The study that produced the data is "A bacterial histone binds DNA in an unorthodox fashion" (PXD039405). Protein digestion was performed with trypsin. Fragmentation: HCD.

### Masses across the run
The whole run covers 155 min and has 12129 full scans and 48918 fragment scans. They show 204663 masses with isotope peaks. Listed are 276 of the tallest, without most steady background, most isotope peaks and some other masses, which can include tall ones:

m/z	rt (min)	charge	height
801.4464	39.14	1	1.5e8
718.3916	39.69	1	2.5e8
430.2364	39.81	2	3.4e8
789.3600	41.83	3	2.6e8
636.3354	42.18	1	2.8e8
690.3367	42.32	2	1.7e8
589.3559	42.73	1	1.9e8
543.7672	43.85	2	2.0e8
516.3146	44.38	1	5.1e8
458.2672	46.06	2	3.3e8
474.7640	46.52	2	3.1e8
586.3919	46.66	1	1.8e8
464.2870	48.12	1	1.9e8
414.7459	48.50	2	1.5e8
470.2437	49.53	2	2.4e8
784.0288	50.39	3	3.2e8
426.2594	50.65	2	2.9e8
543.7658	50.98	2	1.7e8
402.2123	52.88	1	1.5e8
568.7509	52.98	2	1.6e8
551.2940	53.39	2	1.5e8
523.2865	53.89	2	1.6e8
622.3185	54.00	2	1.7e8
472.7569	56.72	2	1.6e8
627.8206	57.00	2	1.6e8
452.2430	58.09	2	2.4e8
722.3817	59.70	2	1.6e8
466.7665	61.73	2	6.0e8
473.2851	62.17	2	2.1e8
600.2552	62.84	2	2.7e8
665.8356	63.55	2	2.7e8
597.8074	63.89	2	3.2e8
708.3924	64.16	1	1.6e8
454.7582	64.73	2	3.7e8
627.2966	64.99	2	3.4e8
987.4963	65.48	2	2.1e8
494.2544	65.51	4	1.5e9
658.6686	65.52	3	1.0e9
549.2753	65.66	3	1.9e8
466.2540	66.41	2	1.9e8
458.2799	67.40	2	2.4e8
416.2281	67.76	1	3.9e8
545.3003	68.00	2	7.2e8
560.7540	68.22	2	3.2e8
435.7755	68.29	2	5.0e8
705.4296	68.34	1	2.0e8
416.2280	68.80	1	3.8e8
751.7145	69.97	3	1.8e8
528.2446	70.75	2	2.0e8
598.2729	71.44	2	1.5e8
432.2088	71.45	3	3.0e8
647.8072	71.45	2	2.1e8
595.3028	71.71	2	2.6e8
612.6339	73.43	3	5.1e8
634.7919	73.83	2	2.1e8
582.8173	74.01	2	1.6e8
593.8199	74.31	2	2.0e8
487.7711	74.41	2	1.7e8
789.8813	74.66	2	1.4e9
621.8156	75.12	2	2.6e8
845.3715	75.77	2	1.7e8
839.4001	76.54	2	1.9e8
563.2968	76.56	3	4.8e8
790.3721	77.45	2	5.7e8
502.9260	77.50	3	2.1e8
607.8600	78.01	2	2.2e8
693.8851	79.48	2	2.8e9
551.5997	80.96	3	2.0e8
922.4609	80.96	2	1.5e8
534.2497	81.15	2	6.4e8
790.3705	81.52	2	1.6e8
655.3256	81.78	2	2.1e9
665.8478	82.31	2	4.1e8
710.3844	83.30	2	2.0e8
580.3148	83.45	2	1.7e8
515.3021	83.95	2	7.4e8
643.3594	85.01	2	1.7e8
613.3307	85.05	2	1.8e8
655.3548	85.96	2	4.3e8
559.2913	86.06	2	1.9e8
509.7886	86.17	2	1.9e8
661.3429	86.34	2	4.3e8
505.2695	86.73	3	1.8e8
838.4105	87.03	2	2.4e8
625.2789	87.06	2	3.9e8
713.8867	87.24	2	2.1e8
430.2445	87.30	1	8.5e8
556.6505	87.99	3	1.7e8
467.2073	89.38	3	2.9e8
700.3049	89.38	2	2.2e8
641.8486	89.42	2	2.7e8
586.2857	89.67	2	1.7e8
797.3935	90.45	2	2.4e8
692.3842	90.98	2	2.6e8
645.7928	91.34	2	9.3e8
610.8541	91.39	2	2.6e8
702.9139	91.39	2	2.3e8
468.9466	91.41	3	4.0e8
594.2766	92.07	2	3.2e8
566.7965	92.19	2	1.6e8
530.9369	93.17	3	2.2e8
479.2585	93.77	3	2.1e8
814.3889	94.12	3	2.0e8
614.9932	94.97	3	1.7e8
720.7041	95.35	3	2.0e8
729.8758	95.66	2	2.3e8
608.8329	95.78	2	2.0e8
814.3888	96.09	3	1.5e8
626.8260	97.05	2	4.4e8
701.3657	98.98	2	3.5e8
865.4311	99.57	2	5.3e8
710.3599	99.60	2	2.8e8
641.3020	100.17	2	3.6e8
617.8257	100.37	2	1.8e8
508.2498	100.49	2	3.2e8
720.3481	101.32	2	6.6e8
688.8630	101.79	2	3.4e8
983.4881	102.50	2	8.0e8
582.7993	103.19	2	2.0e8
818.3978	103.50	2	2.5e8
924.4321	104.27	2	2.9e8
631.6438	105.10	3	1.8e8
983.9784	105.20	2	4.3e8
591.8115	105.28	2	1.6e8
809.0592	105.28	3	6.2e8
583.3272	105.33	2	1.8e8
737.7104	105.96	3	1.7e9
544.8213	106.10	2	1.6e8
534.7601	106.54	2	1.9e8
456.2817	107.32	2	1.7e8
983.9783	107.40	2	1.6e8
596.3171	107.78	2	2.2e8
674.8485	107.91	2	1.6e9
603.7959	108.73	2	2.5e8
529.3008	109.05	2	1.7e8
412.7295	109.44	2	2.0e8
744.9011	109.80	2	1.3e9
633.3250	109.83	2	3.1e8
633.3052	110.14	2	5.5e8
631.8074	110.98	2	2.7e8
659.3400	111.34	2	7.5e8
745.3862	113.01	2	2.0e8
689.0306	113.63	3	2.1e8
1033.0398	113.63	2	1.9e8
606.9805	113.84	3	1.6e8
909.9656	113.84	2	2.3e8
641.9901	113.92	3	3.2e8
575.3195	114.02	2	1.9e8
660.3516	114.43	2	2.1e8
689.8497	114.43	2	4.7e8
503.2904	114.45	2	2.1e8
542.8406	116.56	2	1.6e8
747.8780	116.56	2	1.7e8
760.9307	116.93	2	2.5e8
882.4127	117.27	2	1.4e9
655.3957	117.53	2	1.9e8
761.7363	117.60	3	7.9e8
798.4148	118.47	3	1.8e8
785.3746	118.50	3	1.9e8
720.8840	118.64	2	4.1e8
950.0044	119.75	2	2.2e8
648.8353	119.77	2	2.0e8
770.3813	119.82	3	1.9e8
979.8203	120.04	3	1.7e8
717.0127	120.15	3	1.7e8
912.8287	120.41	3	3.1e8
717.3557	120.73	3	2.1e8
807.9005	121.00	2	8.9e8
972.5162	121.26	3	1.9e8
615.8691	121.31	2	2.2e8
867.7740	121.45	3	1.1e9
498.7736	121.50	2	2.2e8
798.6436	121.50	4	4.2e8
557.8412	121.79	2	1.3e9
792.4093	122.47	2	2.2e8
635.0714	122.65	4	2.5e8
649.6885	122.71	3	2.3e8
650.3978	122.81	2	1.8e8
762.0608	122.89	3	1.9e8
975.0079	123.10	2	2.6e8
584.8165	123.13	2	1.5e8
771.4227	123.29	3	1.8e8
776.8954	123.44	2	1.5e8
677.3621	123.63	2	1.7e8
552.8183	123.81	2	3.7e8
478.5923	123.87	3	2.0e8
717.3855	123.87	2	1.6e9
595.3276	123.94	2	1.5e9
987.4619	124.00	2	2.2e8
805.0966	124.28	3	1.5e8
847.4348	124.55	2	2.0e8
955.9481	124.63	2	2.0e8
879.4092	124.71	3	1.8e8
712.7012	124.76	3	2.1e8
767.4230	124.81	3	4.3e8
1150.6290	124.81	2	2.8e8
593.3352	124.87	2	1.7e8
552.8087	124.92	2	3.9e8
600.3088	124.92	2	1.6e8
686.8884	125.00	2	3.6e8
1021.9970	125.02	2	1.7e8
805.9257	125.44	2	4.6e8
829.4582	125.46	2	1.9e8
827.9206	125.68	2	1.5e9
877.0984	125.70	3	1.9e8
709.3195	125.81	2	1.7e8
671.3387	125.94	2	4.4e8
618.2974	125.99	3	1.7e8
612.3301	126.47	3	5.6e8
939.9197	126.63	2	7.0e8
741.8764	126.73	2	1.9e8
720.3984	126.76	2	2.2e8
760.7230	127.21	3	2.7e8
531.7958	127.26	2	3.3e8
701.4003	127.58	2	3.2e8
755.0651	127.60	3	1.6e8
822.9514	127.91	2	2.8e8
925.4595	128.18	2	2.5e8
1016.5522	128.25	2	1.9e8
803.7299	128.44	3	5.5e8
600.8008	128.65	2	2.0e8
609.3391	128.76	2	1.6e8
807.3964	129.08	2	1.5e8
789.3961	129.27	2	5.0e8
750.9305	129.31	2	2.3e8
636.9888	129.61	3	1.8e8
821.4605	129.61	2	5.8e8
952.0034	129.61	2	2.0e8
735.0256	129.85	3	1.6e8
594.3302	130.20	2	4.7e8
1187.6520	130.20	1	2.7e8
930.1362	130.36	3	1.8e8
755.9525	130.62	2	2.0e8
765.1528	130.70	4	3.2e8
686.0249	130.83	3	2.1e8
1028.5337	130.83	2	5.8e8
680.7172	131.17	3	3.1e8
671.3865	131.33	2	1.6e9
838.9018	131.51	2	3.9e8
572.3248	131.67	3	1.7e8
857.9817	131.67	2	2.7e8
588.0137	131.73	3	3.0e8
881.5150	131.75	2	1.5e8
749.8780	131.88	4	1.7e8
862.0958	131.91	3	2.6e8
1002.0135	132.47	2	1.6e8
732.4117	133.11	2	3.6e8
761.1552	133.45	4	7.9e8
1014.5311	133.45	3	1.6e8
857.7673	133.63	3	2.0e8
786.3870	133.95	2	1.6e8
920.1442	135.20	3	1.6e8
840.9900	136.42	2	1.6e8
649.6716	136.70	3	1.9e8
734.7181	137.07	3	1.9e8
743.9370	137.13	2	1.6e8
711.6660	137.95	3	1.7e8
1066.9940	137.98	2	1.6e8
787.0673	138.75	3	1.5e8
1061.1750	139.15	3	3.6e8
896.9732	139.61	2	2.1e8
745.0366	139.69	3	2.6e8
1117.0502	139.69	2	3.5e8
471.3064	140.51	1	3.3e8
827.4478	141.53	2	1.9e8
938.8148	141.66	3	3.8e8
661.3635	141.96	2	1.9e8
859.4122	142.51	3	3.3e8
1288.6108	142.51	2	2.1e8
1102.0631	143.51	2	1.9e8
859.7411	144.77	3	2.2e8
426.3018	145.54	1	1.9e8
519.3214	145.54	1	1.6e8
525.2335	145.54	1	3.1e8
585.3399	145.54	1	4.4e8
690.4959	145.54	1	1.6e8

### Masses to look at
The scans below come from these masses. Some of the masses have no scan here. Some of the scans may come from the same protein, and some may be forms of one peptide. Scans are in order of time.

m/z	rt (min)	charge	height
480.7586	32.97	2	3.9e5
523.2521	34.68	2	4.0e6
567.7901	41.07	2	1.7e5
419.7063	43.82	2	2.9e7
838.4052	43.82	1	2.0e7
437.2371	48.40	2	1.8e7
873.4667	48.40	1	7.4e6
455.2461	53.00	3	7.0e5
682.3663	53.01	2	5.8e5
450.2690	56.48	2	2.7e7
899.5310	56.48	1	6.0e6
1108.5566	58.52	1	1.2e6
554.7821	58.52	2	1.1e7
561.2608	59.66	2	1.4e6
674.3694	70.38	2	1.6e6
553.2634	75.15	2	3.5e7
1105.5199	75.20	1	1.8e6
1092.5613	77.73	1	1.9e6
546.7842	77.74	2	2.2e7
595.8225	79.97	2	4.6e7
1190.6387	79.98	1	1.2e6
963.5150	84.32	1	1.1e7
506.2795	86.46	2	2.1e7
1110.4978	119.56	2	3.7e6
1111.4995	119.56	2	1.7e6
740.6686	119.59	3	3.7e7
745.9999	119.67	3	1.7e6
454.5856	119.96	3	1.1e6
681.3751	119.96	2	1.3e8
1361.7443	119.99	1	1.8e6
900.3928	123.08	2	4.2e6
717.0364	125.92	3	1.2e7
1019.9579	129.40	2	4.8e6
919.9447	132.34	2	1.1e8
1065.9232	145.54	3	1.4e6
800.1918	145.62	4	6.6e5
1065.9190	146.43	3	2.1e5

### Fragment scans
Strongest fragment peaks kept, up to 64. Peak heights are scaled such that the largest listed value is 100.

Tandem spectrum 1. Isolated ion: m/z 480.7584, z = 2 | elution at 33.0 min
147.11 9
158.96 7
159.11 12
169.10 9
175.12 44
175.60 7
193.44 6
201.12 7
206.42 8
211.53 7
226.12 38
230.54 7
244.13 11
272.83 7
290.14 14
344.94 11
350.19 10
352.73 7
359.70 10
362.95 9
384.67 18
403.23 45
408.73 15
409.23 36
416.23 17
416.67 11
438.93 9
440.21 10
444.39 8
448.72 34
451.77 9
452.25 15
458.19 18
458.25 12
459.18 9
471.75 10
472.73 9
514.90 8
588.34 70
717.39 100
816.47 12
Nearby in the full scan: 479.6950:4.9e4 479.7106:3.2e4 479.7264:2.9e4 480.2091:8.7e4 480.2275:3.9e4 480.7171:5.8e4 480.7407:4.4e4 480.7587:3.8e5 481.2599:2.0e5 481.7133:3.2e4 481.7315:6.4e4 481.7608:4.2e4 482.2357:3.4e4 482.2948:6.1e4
Best match: GSVEK(cam)IDR (prob. 0.75)
Identified fragments:
| m/z | ion |
|---|---|
| 175.12 | y1 |
| 290.14 | y2 |
| 403.23 | y3 |
| 588.34 | y4 |
| 717.39 | y5 |
| 816.47 | y6 |
| 408.73 | y6++ |
| 452.25 | y7++ |
| 244.13 | b3 |
| 350.19 | y5-H2O++ |
| 226.12 | b3-H2O |
| 471.75 | precursor-H2O++ |

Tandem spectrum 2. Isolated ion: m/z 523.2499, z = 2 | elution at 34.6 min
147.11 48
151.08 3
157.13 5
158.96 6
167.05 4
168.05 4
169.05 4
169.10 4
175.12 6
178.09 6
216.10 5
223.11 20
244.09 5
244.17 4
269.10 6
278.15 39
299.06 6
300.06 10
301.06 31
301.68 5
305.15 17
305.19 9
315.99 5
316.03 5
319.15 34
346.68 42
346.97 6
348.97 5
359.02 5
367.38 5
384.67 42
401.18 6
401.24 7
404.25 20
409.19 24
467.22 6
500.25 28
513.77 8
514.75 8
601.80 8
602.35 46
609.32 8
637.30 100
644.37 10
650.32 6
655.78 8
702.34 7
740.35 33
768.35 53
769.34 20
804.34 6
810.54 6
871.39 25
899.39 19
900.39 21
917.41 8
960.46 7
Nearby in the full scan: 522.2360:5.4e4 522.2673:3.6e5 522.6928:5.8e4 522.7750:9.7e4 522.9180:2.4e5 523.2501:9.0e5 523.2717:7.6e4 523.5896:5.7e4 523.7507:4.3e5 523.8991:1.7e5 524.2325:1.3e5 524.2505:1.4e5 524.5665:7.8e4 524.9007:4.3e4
Best match: IDRDHMMK (prob. 0.90)
Identified fragments:
| m/z | ion |
|---|---|
| 147.11 | y1 |
| 278.15 | y2 |
| 409.19 | y3 |
| 500.25 | b4 |
| 637.30 | b5 |
| 319.15 | b5++ |
| 768.35 | b6 |
| 384.67 | b6++ |
| 899.39 | b7 |
| 740.35 | a6 |
| 871.39 | a7 |
| 269.10 | HM internal |
| 900.39 | b7 isotope |

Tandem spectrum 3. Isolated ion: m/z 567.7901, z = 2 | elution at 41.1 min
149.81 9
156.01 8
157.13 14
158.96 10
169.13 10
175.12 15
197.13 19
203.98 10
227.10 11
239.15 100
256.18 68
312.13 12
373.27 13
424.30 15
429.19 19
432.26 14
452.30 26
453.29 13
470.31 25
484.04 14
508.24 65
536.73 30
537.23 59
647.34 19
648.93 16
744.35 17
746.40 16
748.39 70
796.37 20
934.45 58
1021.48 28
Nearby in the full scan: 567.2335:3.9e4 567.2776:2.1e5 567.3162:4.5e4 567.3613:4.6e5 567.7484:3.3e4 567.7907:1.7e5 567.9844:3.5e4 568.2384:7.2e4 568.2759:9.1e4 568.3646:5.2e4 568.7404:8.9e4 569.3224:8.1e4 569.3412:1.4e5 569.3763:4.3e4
Best match: LSGETSQVASR (prob. 0.99)
Identified fragments:
| m/z | ion |
|---|---|
| 175.12 | y1 |
| 432.26 | y4 |
| 647.34 | y6 |
| 748.39 | y7 |
| 934.45 | y9 |
| 1021.48 | y10 |

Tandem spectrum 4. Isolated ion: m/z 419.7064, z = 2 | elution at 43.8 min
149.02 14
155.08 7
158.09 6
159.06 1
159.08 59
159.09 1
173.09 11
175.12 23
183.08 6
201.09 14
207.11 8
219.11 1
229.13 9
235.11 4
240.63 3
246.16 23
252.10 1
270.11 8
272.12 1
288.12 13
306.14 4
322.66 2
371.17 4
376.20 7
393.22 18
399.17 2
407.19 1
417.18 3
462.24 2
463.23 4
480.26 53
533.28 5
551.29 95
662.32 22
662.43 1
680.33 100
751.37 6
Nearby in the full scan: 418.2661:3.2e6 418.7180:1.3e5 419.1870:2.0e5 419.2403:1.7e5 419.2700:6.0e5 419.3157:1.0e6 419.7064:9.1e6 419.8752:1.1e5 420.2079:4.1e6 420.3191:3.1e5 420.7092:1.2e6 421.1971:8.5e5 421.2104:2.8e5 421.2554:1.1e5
Best match: SAEASFAR (prob. 0.99)
Identified fragments:
| m/z | ion |
|---|---|
| 175.12 | y1 |
| 246.16 | y2 |
| 393.22 | y3 |
| 480.26 | y4 |
| 240.63 | y4++ |
| 551.29 | y5 |
| 680.33 | y6 |
| 751.37 | y7 |
| 159.08 | b2 |
| 288.12 | b3 |
| 158.09 | y1-NH3 |
| 229.13 | y2-NH3 |
| 462.24 | y4-H2O |
| 463.23 | y4-NH3 |
| 533.28 | y5-H2O |
| 662.32 | y6-H2O |
| 270.11 | b3-H2O |
| 173.09 | AE-CO internal |
| 183.08 | AE-H2O internal |
| 201.09 | AE internal |
| 207.11 | SF-CO internal |
| 219.11 | FA internal |
| 235.11 | SF internal |
| 272.12 | AEA internal |
| 306.14 | ASF internal |

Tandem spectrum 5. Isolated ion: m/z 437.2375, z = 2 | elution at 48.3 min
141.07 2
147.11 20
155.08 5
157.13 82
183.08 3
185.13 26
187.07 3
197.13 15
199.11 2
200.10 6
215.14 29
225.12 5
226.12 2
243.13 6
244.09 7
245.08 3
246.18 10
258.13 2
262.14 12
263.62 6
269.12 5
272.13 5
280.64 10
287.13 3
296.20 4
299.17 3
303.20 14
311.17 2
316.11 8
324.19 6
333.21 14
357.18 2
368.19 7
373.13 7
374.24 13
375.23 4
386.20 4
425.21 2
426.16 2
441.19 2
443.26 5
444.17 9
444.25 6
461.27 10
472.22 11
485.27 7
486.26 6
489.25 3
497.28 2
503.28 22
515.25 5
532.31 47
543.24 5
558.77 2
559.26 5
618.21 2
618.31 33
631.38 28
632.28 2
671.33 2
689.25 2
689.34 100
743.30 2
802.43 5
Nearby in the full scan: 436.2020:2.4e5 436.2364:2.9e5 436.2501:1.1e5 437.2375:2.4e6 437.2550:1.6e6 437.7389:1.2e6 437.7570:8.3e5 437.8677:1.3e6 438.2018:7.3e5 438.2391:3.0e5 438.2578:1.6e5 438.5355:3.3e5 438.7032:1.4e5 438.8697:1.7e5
Best match: ALADEAGVK (prob. 0.99)
Identified fragments:
| m/z | ion |
|---|---|
| 147.11 | y1 |
| 246.18 | y2 |
| 303.20 | y3 |
| 374.24 | y4 |
| 503.28 | y5 |
| 618.31 | y6 |
| 689.34 | y7 |
| 802.43 | y8 |
| 185.13 | b2 |
| 485.27 | y5-H2O |
| 486.26 | y5-NH3 |
| 671.33 | y7-H2O |
| 157.13 | a2 |
| 187.07 | AD internal |
| 245.08 | DE internal |
| 316.11 | ADE internal |
| 357.18 | EAGV internal |
| 373.13 | DEAG internal |

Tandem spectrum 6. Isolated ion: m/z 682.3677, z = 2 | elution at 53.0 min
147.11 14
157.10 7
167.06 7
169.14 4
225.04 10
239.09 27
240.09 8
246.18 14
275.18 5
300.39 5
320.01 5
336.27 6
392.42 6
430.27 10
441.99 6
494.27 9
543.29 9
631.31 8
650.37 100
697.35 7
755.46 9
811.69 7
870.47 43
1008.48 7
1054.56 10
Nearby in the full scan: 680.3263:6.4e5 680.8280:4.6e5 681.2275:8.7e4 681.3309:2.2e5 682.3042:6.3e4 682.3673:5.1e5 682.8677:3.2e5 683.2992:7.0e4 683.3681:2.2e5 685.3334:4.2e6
Best match: VRGTEIVDTM(ox)VK (prob. 0.90)
Identified fragments:
| m/z | ion |
|---|---|
| 147.11 | y1 |
| 246.18 | y2 |
| 494.27 | y4 |
| 543.29 | b5 |
| 755.46 | b7 |
| 870.47 | b8 |
| 430.27 | y4-CH4SO |
| 1054.56 | b10-CH4SO |
| 650.37 | precursor-CH4SO++ |

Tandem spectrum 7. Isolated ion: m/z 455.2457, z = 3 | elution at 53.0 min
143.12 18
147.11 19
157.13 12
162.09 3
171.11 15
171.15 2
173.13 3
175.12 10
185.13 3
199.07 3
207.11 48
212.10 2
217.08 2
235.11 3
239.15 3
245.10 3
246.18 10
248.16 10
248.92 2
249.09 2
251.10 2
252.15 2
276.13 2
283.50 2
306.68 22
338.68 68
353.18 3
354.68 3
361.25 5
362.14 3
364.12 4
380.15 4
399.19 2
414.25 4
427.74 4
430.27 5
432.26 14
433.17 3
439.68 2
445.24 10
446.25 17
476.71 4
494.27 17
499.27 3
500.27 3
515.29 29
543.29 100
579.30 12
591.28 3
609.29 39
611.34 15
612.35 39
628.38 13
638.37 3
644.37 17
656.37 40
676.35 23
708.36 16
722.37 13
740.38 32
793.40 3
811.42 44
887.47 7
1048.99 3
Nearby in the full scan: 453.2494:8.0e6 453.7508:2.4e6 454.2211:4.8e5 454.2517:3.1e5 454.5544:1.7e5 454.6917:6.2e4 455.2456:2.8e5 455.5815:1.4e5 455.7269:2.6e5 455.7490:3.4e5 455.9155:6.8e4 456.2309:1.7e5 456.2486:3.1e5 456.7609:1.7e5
Same neutral mass as scan 6, in a different charge state and at about the same time. Recurring here: that scan's b5, y1, y2 and y4.
Best match: VRGTEIVDTM(ox)VK (prob. 0.99)
Identified fragments:
| m/z | ion |
|---|---|
| 147.11 | y1 |
| 246.18 | y2 |
| 494.27 | y4 |
| 609.29 | y5 |
| 708.36 | y6 |
| 354.68 | y6++ |
| 414.25 | b4 |
| 543.29 | b5 |
| 656.37 | b6 |
| 430.27 | y4-CH4SO |
| 591.28 | y5-H2O |
| 239.15 | b2-NH3 |
| 638.37 | b6-H2O |
| 515.29 | a5 |
| 628.38 | a6 |
| 364.12 | DTM(ox) internal |

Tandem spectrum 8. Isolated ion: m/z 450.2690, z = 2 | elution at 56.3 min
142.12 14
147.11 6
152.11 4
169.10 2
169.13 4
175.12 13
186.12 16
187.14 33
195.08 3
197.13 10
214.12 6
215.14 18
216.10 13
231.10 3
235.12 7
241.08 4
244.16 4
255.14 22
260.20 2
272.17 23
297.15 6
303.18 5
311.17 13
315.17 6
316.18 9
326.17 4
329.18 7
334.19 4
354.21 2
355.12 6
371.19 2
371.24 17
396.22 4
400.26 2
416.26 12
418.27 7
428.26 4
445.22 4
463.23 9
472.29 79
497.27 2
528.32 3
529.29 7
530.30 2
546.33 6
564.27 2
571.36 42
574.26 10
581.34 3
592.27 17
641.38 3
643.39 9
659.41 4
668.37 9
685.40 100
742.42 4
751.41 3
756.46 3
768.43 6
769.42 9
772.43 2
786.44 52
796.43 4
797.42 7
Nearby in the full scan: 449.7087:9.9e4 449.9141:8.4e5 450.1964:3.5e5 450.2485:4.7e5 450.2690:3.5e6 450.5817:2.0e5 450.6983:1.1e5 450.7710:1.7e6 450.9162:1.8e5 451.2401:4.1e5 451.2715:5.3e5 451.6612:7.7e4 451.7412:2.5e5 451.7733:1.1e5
Best match: ITNVTVPR (prob. 0.99)
Identified fragments:
| m/z | ion |
|---|---|
| 175.12 | y1 |
| 272.17 | y2 |
| 371.24 | y3 |
| 472.29 | y4 |
| 571.36 | y5 |
| 685.40 | y6 |
| 786.44 | y7 |
| 215.14 | b2 |
| 329.18 | b3 |
| 255.14 | y2-NH3 |
| 354.21 | y3-NH3 |
| 668.37 | y6-NH3 |
| 768.43 | y7-H2O |
| 769.42 | y7-NH3 |
| 197.13 | b2-H2O |
| 311.17 | b3-H2O |
| 187.14 | a2 |
| 186.12 | NV-CO internal |
| 214.12 | NV internal |
| 216.10 | TN internal |
| 297.15 | TNV-H2O internal |
| 315.17 | TNV internal |
Further peaks fit a co-eluting peptide: HPVEEPLQTGIK/3 at m/z 449.91, with y1 147.11, b2 235.12, y2 260.20, b3 334.19, y4 418.27, b4 463.23, b5 592.27, y6 659.41, y7 756.46

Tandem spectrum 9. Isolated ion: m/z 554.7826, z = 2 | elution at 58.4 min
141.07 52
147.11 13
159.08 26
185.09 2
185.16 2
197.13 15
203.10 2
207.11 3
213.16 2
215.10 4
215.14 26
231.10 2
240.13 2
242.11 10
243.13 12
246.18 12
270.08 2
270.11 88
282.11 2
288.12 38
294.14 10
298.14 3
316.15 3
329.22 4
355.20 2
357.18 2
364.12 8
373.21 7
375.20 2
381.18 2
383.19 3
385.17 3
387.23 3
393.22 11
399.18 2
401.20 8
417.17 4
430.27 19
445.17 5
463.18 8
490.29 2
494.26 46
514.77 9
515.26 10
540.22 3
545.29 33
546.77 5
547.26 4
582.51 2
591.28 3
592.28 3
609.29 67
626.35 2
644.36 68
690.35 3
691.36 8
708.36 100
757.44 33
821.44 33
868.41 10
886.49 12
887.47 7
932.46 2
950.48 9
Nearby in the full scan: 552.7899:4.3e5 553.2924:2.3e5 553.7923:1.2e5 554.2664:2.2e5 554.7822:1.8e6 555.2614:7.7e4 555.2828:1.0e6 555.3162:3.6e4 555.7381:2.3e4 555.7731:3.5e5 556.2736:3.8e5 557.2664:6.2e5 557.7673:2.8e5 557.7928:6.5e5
Relative to scan 7, this peptide measures about 255.16 Da lighter. Recurring here: that scan's y1, y2, y4, y5 and y6. Shifted by that mass: scan 7's b5 to 288.12 (b3 here), b6 to 401.20 (b4 here).
Best match: GTEIVDTM(ox)VK (prob. 0.99)
Identified fragments:
| m/z | ion |
|---|---|
| 147.11 | y1 |
| 246.18 | y2 |
| 393.22 | y3 |
| 494.26 | y4 |
| 609.29 | y5 |
| 708.36 | y6 |
| 821.44 | y7 |
| 950.48 | y8 |
| 159.08 | b2 |
| 288.12 | b3 |
| 401.20 | b4 |
| 329.22 | y3-CH4SO |
| 375.20 | y3-H2O |
| 430.27 | y4-CH4SO |
| 545.29 | y5-CH4SO |
| 591.28 | y5-H2O |
| 644.36 | y6-CH4SO |
| 690.35 | y6-H2O |
| 757.44 | y7-CH4SO |
| 886.49 | y8-CH4SO |
| 141.07 | b2-H2O |
| 270.11 | b3-H2O |
| 383.19 | b4-H2O |
| 373.21 | a4 |
| 185.16 | IV-CO internal |
| 203.10 | TE-CO internal |
| 213.16 | IV internal |
| 215.10 | VD internal |
| 215.14 | EI-CO internal |
| 231.10 | TE internal |
| 243.13 | EI internal |
| 298.14 | VDT-H2O internal |
| 316.15 | VDT internal |
| 364.12 | DTM(ox) internal |
| 463.18 | VDTM(ox) internal |

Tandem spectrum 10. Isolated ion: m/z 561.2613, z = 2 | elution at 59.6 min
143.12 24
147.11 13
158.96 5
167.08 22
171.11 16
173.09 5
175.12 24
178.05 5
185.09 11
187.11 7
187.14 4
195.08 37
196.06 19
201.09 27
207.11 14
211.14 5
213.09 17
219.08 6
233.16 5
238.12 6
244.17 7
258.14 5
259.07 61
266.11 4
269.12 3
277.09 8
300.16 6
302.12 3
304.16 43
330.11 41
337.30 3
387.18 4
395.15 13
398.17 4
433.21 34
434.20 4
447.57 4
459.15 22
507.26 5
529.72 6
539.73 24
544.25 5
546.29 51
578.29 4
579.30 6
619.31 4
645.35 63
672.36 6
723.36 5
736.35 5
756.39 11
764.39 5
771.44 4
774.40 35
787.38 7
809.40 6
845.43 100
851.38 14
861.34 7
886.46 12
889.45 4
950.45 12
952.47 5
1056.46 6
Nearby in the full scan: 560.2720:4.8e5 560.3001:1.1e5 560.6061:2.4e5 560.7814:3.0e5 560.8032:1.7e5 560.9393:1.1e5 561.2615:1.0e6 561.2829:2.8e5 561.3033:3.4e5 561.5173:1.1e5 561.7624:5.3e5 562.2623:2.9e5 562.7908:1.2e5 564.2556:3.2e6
Best match: EM(ox)AEVLEER (prob. 0.99)
Identified fragments:
| m/z | ion |
|---|---|
| 175.12 | y1 |
| 304.16 | y2 |
| 433.21 | y3 |
| 546.29 | y4 |
| 645.35 | y5 |
| 774.40 | y6 |
| 845.43 | y7 |
| 277.09 | b2 |
| 756.39 | y6-H2O |
| 213.09 | b2-CH4SO |
| 259.07 | b2-H2O |
| 330.11 | b3-H2O |
| 459.15 | b4-H2O |
| 173.09 | AE-CO internal |
| 201.09 | AE internal |
| 219.08 | M(ox)A internal |
| 300.16 | AEV internal |

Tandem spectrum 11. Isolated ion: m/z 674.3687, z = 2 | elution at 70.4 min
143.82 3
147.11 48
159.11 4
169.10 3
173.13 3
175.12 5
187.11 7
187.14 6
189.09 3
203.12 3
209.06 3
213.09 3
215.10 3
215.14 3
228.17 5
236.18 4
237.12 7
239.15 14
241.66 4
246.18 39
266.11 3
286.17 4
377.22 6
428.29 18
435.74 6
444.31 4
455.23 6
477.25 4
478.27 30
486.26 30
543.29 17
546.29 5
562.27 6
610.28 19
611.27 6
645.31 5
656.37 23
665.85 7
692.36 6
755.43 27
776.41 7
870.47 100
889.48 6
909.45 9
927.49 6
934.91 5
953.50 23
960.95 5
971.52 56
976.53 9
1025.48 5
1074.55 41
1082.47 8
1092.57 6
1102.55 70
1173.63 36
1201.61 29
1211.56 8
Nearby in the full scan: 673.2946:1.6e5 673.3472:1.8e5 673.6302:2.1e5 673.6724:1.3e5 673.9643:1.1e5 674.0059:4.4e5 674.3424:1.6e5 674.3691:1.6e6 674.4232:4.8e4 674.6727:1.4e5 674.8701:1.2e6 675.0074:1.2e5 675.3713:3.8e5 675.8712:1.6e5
Compared with scan 7, this peptide measures about 15.99 Da lighter. The peaks in common include that scan's b5, b6, y1 and y2. Shifted by that mass: that scan's y4 to 478.27, y6 to 692.36.
Best match: VRGTEIVDTMVK (prob. 0.99)
Identified fragments:
| m/z | ion |
|---|---|
| 147.11 | y1 |
| 246.18 | y2 |
| 377.22 | y3 |
| 478.27 | y4 |
| 692.36 | y6 |
| 1092.57 | y10 |
| 543.29 | b5 |
| 656.37 | b6 |
| 755.43 | b7 |
| 870.47 | b8 |
| 435.74 | b8++ |
| 971.52 | b9 |
| 486.26 | b9++ |
| 1102.55 | b10 |
| 228.17 | y2-H2O |
| 1074.55 | y10-H2O |
| 239.15 | b2-NH3 |
| 953.50 | b9-H2O |
| 477.25 | b9-H2O++ |
| 665.85 | precursor-NH3++ |
| 187.11 | VD-CO internal |
| 215.10 | VD internal |

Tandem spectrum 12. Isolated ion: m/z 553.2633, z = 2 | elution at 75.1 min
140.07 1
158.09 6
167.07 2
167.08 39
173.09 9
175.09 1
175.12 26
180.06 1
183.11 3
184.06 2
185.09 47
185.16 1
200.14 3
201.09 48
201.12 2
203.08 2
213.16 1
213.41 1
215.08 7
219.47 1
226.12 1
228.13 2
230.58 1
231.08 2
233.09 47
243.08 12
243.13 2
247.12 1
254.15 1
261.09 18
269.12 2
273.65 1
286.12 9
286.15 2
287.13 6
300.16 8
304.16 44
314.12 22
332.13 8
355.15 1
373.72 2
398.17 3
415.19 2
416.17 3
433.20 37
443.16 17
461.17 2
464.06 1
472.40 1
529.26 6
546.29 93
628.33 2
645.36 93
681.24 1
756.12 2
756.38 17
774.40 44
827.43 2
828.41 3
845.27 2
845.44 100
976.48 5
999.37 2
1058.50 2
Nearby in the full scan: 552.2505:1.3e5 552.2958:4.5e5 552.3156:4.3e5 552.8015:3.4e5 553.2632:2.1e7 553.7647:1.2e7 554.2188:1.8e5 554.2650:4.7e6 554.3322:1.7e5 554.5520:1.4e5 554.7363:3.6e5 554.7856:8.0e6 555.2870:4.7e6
Against scan 10, this peptide measures about 16.00 Da lighter. Shared peaks include scan 10's y1, y2, y3, y4, y5, y6 and y7. Moved by the same mass: scan 10's b2 to 261.09.
Best match: EMAEVLEER (prob. 0.99)
Identified fragments:
| m/z | ion |
|---|---|
| 175.12 | y1 |
| 304.16 | y2 |
| 433.20 | y3 |
| 546.29 | y4 |
| 273.65 | y4++ |
| 645.36 | y5 |
| 774.40 | y6 |
| 845.44 | y7 |
| 976.48 | y8 |
| 261.09 | b2 |
| 332.13 | b3 |
| 461.17 | b4 |
| 158.09 | y1-NH3 |
| 286.15 | y2-H2O |
| 287.13 | y2-NH3 |
| 415.19 | y3-H2O |
| 416.17 | y3-NH3 |
| 529.26 | y4-NH3 |
| 628.33 | y5-NH3 |
| 756.38 | y6-H2O |
| 827.43 | y7-H2O |
| 828.41 | y7-NH3 |
| 243.08 | b2-H2O |
| 314.12 | b3-H2O |
| 443.16 | b4-H2O |
| 233.09 | a2 |
| 173.09 | AE-CO internal |
| 175.09 | MA-CO internal |
| 185.16 | VL-CO internal |
| 201.09 | AE internal |
| 203.08 | MA internal |
| 213.16 | VL internal |
| 243.13 | LE internal |
| 300.16 | AEV internal |

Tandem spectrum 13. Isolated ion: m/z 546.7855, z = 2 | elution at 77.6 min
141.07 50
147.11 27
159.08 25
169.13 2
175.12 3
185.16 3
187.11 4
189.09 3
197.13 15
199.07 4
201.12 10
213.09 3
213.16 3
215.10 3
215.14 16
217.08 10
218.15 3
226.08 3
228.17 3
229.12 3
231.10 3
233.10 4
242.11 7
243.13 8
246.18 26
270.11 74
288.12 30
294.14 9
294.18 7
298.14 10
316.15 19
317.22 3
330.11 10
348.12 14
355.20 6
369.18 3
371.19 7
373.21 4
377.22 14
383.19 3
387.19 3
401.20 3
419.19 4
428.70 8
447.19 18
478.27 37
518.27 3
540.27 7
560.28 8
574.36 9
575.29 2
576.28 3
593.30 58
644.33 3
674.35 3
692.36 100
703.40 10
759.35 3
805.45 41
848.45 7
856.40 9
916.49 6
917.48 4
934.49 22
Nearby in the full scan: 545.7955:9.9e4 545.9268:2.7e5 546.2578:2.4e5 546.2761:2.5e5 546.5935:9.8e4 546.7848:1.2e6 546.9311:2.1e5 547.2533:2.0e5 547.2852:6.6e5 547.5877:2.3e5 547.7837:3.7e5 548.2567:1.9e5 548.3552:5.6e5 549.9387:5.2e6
Compared with scan 9, the neutral mass is about 15.99 Da lighter. Shared peaks include scan 9's b2, b3, b4, y1 and y2. Moved by the same mass: scan 9's y3 to 377.22, y4 to 478.27, y5 to 593.30, y6 to 692.36, y7 to 805.45.
Best match: GTEIVDTMVK (prob. 0.99)
Identified fragments:
| m/z | ion |
|---|---|
| 147.11 | y1 |
| 246.18 | y2 |
| 377.22 | y3 |
| 478.27 | y4 |
| 593.30 | y5 |
| 692.36 | y6 |
| 805.45 | y7 |
| 934.49 | y8 |
| 518.27 | y9++ |
| 159.08 | b2 |
| 288.12 | b3 |
| 401.20 | b4 |
| 228.17 | y2-H2O |
| 575.29 | y5-H2O |
| 674.35 | y6-H2O |
| 141.07 | b2-H2O |
| 270.11 | b3-H2O |
| 383.19 | b4-H2O |
| 373.21 | a4 |
| 185.16 | IV-CO internal |
| 187.11 | VD-CO internal |
| 189.09 | DT-CO internal |
| 199.07 | DT-H2O internal |
| 213.09 | TE-H2O internal |
| 213.16 | IV internal |
| 215.10 | VD internal |
| 215.14 | EI-CO internal |
| 217.08 | DT internal |
| 231.10 | TE internal |
| 233.10 | TM internal |
| 243.13 | EI internal |
| 298.14 | VDT-H2O internal |
| 316.15 | VDT internal |
| 330.11 | DTM-H2O internal |
| 348.12 | DTM internal |
| 447.19 | VDTM internal |

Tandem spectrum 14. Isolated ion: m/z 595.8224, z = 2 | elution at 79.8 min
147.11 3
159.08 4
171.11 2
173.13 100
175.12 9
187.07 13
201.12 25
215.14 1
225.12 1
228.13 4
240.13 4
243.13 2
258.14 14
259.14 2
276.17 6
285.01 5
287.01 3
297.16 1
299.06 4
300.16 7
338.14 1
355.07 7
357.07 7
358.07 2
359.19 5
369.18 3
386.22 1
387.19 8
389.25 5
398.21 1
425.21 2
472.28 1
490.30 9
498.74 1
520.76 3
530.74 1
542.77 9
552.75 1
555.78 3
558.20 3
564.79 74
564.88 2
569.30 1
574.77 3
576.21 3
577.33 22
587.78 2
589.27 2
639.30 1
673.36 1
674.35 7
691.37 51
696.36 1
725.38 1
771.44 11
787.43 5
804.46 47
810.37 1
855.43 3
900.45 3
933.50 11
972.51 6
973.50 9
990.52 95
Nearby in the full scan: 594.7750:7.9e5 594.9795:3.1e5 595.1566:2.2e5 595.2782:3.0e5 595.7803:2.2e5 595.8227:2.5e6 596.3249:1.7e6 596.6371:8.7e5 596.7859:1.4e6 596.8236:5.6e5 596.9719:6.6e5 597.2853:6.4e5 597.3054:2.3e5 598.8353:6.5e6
Best match: SLGELNSTLTR (prob. 0.99)
Identified fragments:
| m/z | ion |
|---|---|
| 175.12 | y1 |
| 276.17 | y2 |
| 389.25 | y3 |
| 490.30 | y4 |
| 577.33 | y5 |
| 691.37 | y6 |
| 804.46 | y7 |
| 933.50 | y8 |
| 990.52 | y9 |
| 201.12 | b2 |
| 258.14 | b3 |
| 387.19 | b4 |
| 259.14 | y2-NH3 |
| 472.28 | y4-H2O |
| 673.36 | y6-H2O |
| 674.35 | y6-NH3 |
| 787.43 | y7-NH3 |
| 972.51 | y9-H2O |
| 973.50 | y9-NH3 |
| 240.13 | b3-H2O |
| 369.18 | b4-H2O |
| 173.13 | a2 |
| 359.19 | a4 |
| 159.08 | GE-CO internal |
| 171.11 | LG internal |
| 187.07 | GE internal |
| 215.14 | TL internal |
| 225.12 | EL-H2O internal |
| 228.13 | LN internal |
| 243.13 | EL internal |
| 300.16 | LGE internal |

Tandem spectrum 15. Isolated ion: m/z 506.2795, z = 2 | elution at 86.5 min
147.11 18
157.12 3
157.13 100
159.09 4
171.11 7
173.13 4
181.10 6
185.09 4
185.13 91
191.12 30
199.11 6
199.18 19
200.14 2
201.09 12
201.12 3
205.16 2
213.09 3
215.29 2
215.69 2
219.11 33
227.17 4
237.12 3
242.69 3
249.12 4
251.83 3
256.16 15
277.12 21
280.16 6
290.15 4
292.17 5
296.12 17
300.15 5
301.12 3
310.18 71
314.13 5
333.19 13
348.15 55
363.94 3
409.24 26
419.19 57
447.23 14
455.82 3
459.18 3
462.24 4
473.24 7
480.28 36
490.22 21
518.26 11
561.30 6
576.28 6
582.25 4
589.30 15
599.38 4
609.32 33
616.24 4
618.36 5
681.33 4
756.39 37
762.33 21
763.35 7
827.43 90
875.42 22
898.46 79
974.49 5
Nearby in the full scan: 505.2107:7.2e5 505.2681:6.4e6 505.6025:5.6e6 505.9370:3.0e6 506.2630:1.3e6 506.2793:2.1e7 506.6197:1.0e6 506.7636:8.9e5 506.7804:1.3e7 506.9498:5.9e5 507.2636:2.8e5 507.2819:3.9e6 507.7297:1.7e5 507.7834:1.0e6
Best match: IAAFEAVYK (prob. 0.99)
Identified fragments:
| m/z | ion |
|---|---|
| 147.11 | y1 |
| 310.18 | y2 |
| 409.24 | y3 |
| 480.28 | y4 |
| 609.32 | y5 |
| 756.39 | y6 |
| 827.43 | y7 |
| 898.46 | y8 |
| 185.13 | b2 |
| 256.16 | b3 |
| 292.17 | y2-H2O |
| 157.13 | a2 |
| 171.11 | AV internal |
| 191.12 | AF-CO internal |
| 201.09 | EA internal |
| 219.11 | AF internal |
| 249.12 | FE-CO internal |
| 277.12 | FE internal |
| 290.15 | AAF internal |
| 300.15 | EAV internal |
| 348.15 | AFE internal |
| 419.19 | AAFE internal |
Further peaks fit a co-eluting peptide: LLDPTVIGEEHYK/3 at m/z 505.27, with b2 227.17, y4 576.28, y6 762.33, y7 875.42, y8 974.49

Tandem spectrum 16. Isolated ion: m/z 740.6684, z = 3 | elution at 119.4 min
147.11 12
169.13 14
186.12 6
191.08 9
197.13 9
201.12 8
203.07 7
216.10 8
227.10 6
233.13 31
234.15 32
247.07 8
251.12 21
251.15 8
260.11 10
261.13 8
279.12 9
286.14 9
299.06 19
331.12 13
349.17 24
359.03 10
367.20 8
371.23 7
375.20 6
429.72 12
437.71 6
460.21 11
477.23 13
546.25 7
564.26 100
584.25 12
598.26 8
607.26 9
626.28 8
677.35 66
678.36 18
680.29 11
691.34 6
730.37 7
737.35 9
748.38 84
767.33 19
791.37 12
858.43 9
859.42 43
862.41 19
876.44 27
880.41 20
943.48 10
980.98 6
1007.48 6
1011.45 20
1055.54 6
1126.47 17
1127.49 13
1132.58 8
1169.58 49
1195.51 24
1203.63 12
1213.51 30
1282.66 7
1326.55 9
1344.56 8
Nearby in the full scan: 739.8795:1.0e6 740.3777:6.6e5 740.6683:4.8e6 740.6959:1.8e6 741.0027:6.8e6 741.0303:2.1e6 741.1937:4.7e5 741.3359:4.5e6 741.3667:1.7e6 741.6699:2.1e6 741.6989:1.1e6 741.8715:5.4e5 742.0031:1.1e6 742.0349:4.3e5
Best match: GDQEIHSLMDSMQAISQDSK (prob. 0.99)
Identified fragments:
| m/z | ion |
|---|---|
| 147.11 | y1 |
| 234.15 | y2 |
| 349.17 | y3 |
| 477.23 | y4 |
| 564.26 | y5 |
| 677.35 | y6 |
| 748.38 | y7 |
| 876.44 | y8 |
| 1007.48 | y9 |
| 680.29 | b6 |
| 767.33 | b7 |
| 880.41 | b8 |
| 1011.45 | b9 |
| 1126.47 | b10 |
| 1213.51 | b11 |
| 607.26 | b11++ |
| 1344.56 | b12 |
| 460.21 | y4-NH3 |
| 546.25 | y5-H2O |
| 730.37 | y7-H2O |
| 858.43 | y8-H2O |
| 859.42 | y8-NH3 |
| 429.72 | y8-H2O++ |
| 862.41 | b8-H2O |
| 1195.51 | b11-H2O |
| 598.26 | b11-H2O++ |
| 1326.55 | b12-H2O |
| 201.12 | SL internal |
| 203.07 | DS internal |
| 216.10 | SQ internal |
| 247.07 | MD internal |
| 251.15 | IH internal |
| 260.11 | MQ internal |
| 331.12 | SQD internal |

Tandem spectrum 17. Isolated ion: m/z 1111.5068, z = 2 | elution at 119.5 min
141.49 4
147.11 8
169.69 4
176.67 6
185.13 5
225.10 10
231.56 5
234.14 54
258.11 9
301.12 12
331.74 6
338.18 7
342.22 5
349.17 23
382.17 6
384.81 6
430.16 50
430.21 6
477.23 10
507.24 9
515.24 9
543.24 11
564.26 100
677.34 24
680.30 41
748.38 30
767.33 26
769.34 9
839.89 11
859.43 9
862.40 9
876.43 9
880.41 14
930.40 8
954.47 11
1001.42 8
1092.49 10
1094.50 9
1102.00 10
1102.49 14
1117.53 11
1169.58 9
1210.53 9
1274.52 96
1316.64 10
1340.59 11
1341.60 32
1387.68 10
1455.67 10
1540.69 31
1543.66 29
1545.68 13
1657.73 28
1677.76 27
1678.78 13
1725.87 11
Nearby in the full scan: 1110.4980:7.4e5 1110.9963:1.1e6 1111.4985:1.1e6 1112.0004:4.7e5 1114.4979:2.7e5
Best match: GDQEIHSLMDSMQAISQDSK at M+2 (prob. 0.99)
Identified fragments:
| m/z | ion |
|---|---|
| 147.11 | y1 |
| 234.14 | y2 |
| 349.17 | y3 |
| 477.23 | y4 |
| 564.26 | y5 |
| 677.34 | y6 |
| 748.38 | y7 |
| 876.43 | y8 |
| 1094.50 | y10 |
| 1340.59 | y12 |
| 1540.69 | y14 |
| 1677.76 | y15 |
| 301.12 | b3 |
| 430.16 | b4 |
| 543.24 | b5 |
| 680.30 | b6 |
| 767.33 | b7 |
| 880.41 | b8 |
| 1543.66 | b14 |
| 859.43 | y8-NH3 |
| 862.40 | b8-H2O |
| 515.24 | a5 |
| 1102.00 | precursor-NH3++ |
| 185.13 | AI internal |
| 225.10 | HS internal |
| 258.11 | QE internal |
| 338.18 | IHS internal |
| 1341.60 | y12 isotope |

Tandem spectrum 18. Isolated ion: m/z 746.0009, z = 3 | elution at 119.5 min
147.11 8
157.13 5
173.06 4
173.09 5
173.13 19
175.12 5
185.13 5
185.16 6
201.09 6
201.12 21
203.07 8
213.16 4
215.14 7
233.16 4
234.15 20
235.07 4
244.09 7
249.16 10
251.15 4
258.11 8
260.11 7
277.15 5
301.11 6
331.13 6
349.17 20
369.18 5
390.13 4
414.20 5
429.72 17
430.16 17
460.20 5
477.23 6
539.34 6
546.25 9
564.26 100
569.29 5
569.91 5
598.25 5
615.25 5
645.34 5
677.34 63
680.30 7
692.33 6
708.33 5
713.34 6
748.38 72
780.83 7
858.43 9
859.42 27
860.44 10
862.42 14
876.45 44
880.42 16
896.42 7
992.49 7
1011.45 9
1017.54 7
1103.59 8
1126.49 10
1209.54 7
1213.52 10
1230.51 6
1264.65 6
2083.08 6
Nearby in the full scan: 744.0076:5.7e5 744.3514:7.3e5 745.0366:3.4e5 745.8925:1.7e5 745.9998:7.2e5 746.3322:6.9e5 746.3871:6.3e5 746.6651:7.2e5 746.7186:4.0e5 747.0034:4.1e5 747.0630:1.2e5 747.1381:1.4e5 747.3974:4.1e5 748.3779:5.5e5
Against scan 16, the neutral mass is about 16.00 Da heavier. The peaks in common include that scan's y1, y2, y3, y4, y5, y6, y7 and y8.
Best match: GDQEIHSLMDSM(ox)QAISQDSK (prob. 0.60) / GDQEIHSLM(ox)DSMQAISQDSK (prob. 0.40)
Identified fragments, assuming the first:
| m/z | ion |
|---|---|
| 147.11 | y1 |
| 234.15 | y2 |
| 349.17 | y3 |
| 477.23 | y4 |
| 564.26 | y5 |
| 677.34 | y6 |
| 748.38 | y7 |
| 876.45 | y8 |
| 173.06 | b2 |
| 301.11 | b3 |
| 430.16 | b4 |
| 680.30 | b6 |
| 880.42 | b8 |
| 1011.45 | b9 |
| 1126.49 | b10 |
| 1213.52 | b11 |
| 460.20 | y4-NH3 |
| 546.25 | y5-H2O |
| 858.43 | y8-H2O |
| 859.42 | y8-NH3 |
| 429.72 | y8-H2O++ |
| 862.42 | b8-H2O |
| 598.25 | b11-H2O++ |
| 157.13 | AI-CO internal |
| 173.13 | SL-CO internal |
| 185.13 | AI internal |
| 201.12 | SL internal |
| 203.07 | DS internal |
| 235.07 | SM(ox) internal |
| 244.09 | DQ internal |
| 251.15 | IH internal |
| 258.11 | QE internal |
| 331.13 | SQD internal |

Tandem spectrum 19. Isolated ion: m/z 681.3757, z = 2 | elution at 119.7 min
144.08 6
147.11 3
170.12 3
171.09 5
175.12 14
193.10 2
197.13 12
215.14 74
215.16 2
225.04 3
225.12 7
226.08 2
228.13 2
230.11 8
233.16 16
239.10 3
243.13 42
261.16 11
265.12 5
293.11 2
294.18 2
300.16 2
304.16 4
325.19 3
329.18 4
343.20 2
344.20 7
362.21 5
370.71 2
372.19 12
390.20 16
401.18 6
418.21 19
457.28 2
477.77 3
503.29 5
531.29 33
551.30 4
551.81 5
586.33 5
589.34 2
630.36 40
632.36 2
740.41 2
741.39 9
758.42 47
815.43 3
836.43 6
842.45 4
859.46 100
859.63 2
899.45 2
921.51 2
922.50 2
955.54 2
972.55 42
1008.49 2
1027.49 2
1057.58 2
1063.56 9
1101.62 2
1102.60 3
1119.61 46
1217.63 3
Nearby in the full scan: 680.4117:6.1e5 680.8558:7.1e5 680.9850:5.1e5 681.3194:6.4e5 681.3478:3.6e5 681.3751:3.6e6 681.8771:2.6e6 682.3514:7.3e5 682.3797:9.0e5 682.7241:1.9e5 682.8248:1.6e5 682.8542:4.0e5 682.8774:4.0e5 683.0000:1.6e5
Best match: EIFLTQVINER (prob. 0.99)
Identified fragments:
| m/z | ion |
|---|---|
| 175.12 | y1 |
| 304.16 | y2 |
| 418.21 | y3 |
| 531.29 | y4 |
| 630.36 | y5 |
| 758.42 | y6 |
| 859.46 | y7 |
| 972.55 | y8 |
| 1119.61 | y9 |
| 243.13 | b2 |
| 390.20 | b3 |
| 503.29 | b4 |
| 401.18 | y3-NH3 |
| 740.41 | y6-H2O |
| 741.39 | y6-NH3 |
| 370.71 | y6-H2O++ |
| 477.77 | y8-H2O++ |
| 1102.60 | y9-NH3 |
| 551.30 | y9-H2O++ |
| 225.12 | b2-H2O |
| 372.19 | b3-H2O |
| 586.33 | b5-H2O |
| 215.14 | a2 |
| 362.21 | a3 |
| 228.13 | QV internal |
| 230.11 | TQ internal |
| 233.16 | IF-CO internal |
| 261.16 | IF internal |
| 325.19 | LTQ-H2O internal |
| 329.18 | TQV internal |
| 343.20 | LTQ internal |

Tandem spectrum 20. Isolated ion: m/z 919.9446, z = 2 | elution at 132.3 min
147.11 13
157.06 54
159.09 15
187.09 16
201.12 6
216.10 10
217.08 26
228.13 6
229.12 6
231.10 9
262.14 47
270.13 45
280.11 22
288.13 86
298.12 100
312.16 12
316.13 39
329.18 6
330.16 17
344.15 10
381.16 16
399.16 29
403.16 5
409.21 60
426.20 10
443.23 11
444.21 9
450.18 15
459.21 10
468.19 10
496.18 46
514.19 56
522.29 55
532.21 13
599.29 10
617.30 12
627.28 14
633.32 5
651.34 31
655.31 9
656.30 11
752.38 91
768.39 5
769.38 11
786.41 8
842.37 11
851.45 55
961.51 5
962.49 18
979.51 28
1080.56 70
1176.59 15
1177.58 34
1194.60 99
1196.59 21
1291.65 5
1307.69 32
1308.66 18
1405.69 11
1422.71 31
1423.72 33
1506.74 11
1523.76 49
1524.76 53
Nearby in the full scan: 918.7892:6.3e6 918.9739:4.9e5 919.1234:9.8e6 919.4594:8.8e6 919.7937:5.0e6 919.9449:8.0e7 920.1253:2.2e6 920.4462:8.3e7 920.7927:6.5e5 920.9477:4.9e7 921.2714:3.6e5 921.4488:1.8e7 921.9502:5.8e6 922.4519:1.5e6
Best match: EWTDLNTQVTELFDK (prob. 0.99)
Identified fragments:
| m/z | ion |
|---|---|
| 147.11 | y1 |
| 262.14 | y2 |
| 409.21 | y3 |
| 522.29 | y4 |
| 651.34 | y5 |
| 752.38 | y6 |
| 851.45 | y7 |
| 979.51 | y8 |
| 1080.56 | y9 |
| 1194.60 | y10 |
| 1307.69 | y11 |
| 1422.71 | y12 |
| 1523.76 | y13 |
| 316.13 | b2 |
| 532.21 | b4 |
| 633.32 | y5-H2O |
| 961.51 | y8-H2O |
| 962.49 | y8-NH3 |
| 1176.59 | y10-H2O |
| 1177.58 | y10-NH3 |
| 1405.69 | y12-NH3 |
| 1506.74 | y13-NH3 |
| 298.12 | b2-H2O |
| 399.16 | b3-H2O |
| 514.19 | b4-H2O |
| 627.28 | b5-H2O |
| 842.37 | b7-H2O |
| 288.13 | a2 |
| 201.12 | VT internal |
| 216.10 | NT internal |
| 217.08 | TD internal |
| 228.13 | LN internal |
| 229.12 | DL internal |
| 231.10 | TE internal |
| 312.16 | TDL-H2O internal |
| 329.18 | LNT internal |
| 330.16 | TDL internal |
| 344.15 | NTQ internal |
| 403.16 | WTD internal |
| 444.21 | TDLN internal |
| 159.09 | immonium W |
| 1423.72 | y12 isotope |
| 1524.76 | y13 isotope |

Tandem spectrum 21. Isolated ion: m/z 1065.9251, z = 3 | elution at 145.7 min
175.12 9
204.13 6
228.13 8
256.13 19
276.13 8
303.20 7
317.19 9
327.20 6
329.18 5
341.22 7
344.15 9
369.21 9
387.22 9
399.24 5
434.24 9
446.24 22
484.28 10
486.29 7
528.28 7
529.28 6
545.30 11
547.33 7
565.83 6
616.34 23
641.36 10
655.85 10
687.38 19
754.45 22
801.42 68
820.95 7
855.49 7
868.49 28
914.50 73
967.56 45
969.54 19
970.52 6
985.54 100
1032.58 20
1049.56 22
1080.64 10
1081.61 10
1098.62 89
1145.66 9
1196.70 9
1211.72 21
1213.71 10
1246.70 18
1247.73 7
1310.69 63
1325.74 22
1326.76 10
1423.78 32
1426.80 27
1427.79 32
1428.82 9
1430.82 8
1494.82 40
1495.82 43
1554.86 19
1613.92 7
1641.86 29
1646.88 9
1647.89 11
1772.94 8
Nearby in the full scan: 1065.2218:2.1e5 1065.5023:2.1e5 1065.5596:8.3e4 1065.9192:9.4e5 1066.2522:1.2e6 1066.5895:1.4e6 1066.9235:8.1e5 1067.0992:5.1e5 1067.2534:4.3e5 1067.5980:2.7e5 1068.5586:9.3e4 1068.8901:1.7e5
Best match: RIEEIINVIDDIAFQTNLLALNAAVEAAR (prob. 0.90)
Identified fragments:
| m/z | ion |
|---|---|
| 175.12 | y1 |
| 317.19 | y3 |
| 446.24 | y4 |
| 545.30 | y5 |
| 616.34 | y6 |
| 687.38 | y7 |
| 801.42 | y8 |
| 914.50 | y9 |
| 985.54 | y10 |
| 1098.62 | y11 |
| 1211.72 | y12 |
| 1325.74 | y13 |
| 1426.80 | y14 |
| 1554.86 | y15 |
| 1772.94 | y17 |
| 399.24 | b3 |
| 528.28 | b4 |
| 641.36 | b5 |
| 754.45 | b6 |
| 868.49 | b7 |
| 967.56 | b8 |
| 484.28 | b8++ |
| 1080.64 | b9 |
| 1310.69 | b11 |
| 655.85 | b11++ |
| 1423.78 | b12 |
| 1494.82 | b13 |
| 1641.86 | b14 |
| 1049.56 | b18++ |
| 1081.61 | y11-NH3 |
| 256.13 | b4-NH3++ |
| 369.21 | b6-NH3++ |
| 228.13 | IN internal |
| 276.13 | FQ internal |
| 327.20 | INV internal |
| 329.18 | TNL internal |
| 341.22 | IIN internal |
| 1495.82 | b13 isotope |

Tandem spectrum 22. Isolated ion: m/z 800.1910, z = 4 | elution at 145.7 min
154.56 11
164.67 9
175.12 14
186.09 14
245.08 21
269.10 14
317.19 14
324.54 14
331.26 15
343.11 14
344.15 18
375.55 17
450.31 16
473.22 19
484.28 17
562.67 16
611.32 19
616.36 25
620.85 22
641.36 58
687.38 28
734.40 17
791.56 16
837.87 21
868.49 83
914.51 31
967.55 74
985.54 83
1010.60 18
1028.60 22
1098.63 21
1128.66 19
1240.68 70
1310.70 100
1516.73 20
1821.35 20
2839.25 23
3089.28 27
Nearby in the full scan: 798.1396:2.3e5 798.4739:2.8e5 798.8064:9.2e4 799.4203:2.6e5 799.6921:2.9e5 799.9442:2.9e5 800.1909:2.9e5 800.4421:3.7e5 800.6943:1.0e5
Best match: RIEEIINVIDDIAFQTNLLALNAAVEAAR at M+2 (prob. 0.85)
Identified fragments:
| m/z | ion |
|---|---|
| 175.12 | y1 |
| 317.19 | y3 |
| 687.38 | y7 |
| 914.51 | y9 |
| 985.54 | y10 |
| 1098.63 | y11 |
| 641.36 | b5 |
| 868.49 | b7 |
| 967.55 | b8 |
| 484.28 | b8++ |
| 1310.70 | b11 |
| 186.09 | NA internal |
| 344.15 | IDD internal |

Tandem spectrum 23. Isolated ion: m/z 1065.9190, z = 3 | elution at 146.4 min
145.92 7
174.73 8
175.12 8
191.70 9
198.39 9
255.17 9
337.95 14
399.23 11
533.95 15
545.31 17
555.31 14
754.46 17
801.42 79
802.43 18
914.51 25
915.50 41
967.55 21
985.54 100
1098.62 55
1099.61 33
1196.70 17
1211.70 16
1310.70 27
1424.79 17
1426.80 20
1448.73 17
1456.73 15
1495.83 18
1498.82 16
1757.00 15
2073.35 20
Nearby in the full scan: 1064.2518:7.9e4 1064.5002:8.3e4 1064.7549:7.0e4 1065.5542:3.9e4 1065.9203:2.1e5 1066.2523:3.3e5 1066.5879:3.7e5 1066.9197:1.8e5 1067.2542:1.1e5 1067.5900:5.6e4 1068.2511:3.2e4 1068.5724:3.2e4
The same precursor as scan 21. The peaks in common include scan 21's y1, y5, y8, y9, y10, y11, y12 and y14.
Best match: RIEEIINVIDDIAFQTNLLALNAAVEAAR (prob. 0.90)
Identified fragments:
| m/z | ion |
|---|---|
| 175.12 | y1 |
| 545.31 | y5 |
| 801.42 | y8 |
| 914.51 | y9 |
| 985.54 | y10 |
| 1098.62 | y11 |
| 1211.70 | y12 |
| 1426.80 | y14 |
| 399.23 | b3 |
| 754.46 | b6 |
| 967.55 | b8 |
| 1310.70 | b11 |

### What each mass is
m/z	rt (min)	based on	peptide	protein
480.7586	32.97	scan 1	GSVEK(cam)IDR (uncertain)	Putative methyl accepting chemotaxis protein (Q6MNB9), if the peptide is right
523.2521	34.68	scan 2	IDRDHMMK	Putative methyl accepting chemotaxis protein (Q6MNB9)
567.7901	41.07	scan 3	LSGETSQVASR	Putative methyl accepting chemotaxis protein (Q6MNB9)
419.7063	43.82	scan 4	SAEASFAR	Putative methyl accepting chemotaxis protein (Q6MNB9)
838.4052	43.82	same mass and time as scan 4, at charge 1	SAEASFAR	Putative methyl accepting chemotaxis protein (Q6MNB9)
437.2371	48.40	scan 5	ALADEAGVK	Putative methyl accepting chemotaxis protein (Q6MNB9)
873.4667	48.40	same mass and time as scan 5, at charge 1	ALADEAGVK	Putative methyl accepting chemotaxis protein (Q6MNB9)
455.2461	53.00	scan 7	VRGTEIVDTM(ox)VK	Putative methyl accepting chemotaxis protein (Q6MNB9)
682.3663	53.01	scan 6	VRGTEIVDTM(ox)VK	Putative methyl accepting chemotaxis protein (Q6MNB9)
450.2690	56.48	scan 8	ITNVTVPR	Putative methyl accepting chemotaxis protein (Q6MNB9)
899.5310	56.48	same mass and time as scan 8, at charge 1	ITNVTVPR	Putative methyl accepting chemotaxis protein (Q6MNB9)
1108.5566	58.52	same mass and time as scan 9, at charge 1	GTEIVDTM(ox)VK	Putative methyl accepting chemotaxis protein (Q6MNB9)
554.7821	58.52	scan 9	GTEIVDTM(ox)VK	Putative methyl accepting chemotaxis protein (Q6MNB9)
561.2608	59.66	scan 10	EM(ox)AEVLEER	Putative methyl accepting chemotaxis protein (Q6MNB9)
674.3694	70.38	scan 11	VRGTEIVDTMVK	Putative methyl accepting chemotaxis protein (Q6MNB9)
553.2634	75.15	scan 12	EMAEVLEER	Putative methyl accepting chemotaxis protein (Q6MNB9)
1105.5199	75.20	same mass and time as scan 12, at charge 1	EMAEVLEER	Putative methyl accepting chemotaxis protein (Q6MNB9)
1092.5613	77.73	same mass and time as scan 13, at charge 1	GTEIVDTMVK	Putative methyl accepting chemotaxis protein (Q6MNB9)
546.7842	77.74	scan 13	GTEIVDTMVK	Putative methyl accepting chemotaxis protein (Q6MNB9)
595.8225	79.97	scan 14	SLGELNSTLTR	Putative methyl accepting chemotaxis protein (Q6MNB9)
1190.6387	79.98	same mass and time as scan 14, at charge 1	SLGELNSTLTR	Putative methyl accepting chemotaxis protein (Q6MNB9)
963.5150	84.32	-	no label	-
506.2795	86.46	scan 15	IAAFEAVYK	Putative methyl accepting chemotaxis protein (Q6MNB9)
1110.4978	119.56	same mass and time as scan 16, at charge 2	GDQEIHSLMDSMQAISQDSK	Putative methyl accepting chemotaxis protein (Q6MNB9)
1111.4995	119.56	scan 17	GDQEIHSLMDSMQAISQDSK at M+2	Putative methyl accepting chemotaxis protein (Q6MNB9)
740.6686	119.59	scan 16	GDQEIHSLMDSMQAISQDSK	Putative methyl accepting chemotaxis protein (Q6MNB9)
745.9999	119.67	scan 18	GDQEIHSLMDSM(ox)QAISQDSK (site uncertain)	Putative methyl accepting chemotaxis protein (Q6MNB9)
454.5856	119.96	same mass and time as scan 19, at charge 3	EIFLTQVINER	Putative methyl accepting chemotaxis protein (Q6MNB9)
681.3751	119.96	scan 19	EIFLTQVINER	Putative methyl accepting chemotaxis protein (Q6MNB9)
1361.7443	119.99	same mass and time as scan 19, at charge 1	EIFLTQVINER	Putative methyl accepting chemotaxis protein (Q6MNB9)
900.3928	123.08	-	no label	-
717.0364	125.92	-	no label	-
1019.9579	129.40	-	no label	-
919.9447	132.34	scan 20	EWTDLNTQVTELFDK	Putative methyl accepting chemotaxis protein (Q6MNB9)
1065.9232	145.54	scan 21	RIEEIINVIDDIAFQTNLLALNAAVEAAR	Putative methyl accepting chemotaxis protein (Q6MNB9)
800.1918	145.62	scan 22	RIEEIINVIDDIAFQTNLLALNAAVEAAR at M+2	Putative methyl accepting chemotaxis protein (Q6MNB9)
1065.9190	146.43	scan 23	RIEEIINVIDDIAFQTNLLALNAAVEAAR	Putative methyl accepting chemotaxis protein (Q6MNB9)

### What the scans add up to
- Scans 2, 3, 4, 5, 6, 7, 8, 9, 10, 11, 12, 13, 14, 15, 16, 17, 18, 19, 20, 21, 22 and 23: 14 peptides of Putative methyl accepting chemotaxis protein (Bd1340, Q6MNB9). These scans cover residues 31-68, 93-101, 103-111, 113-136, 155-166, 178-185 and 282-341 of its 531 residues. Scan 1 may belong here too.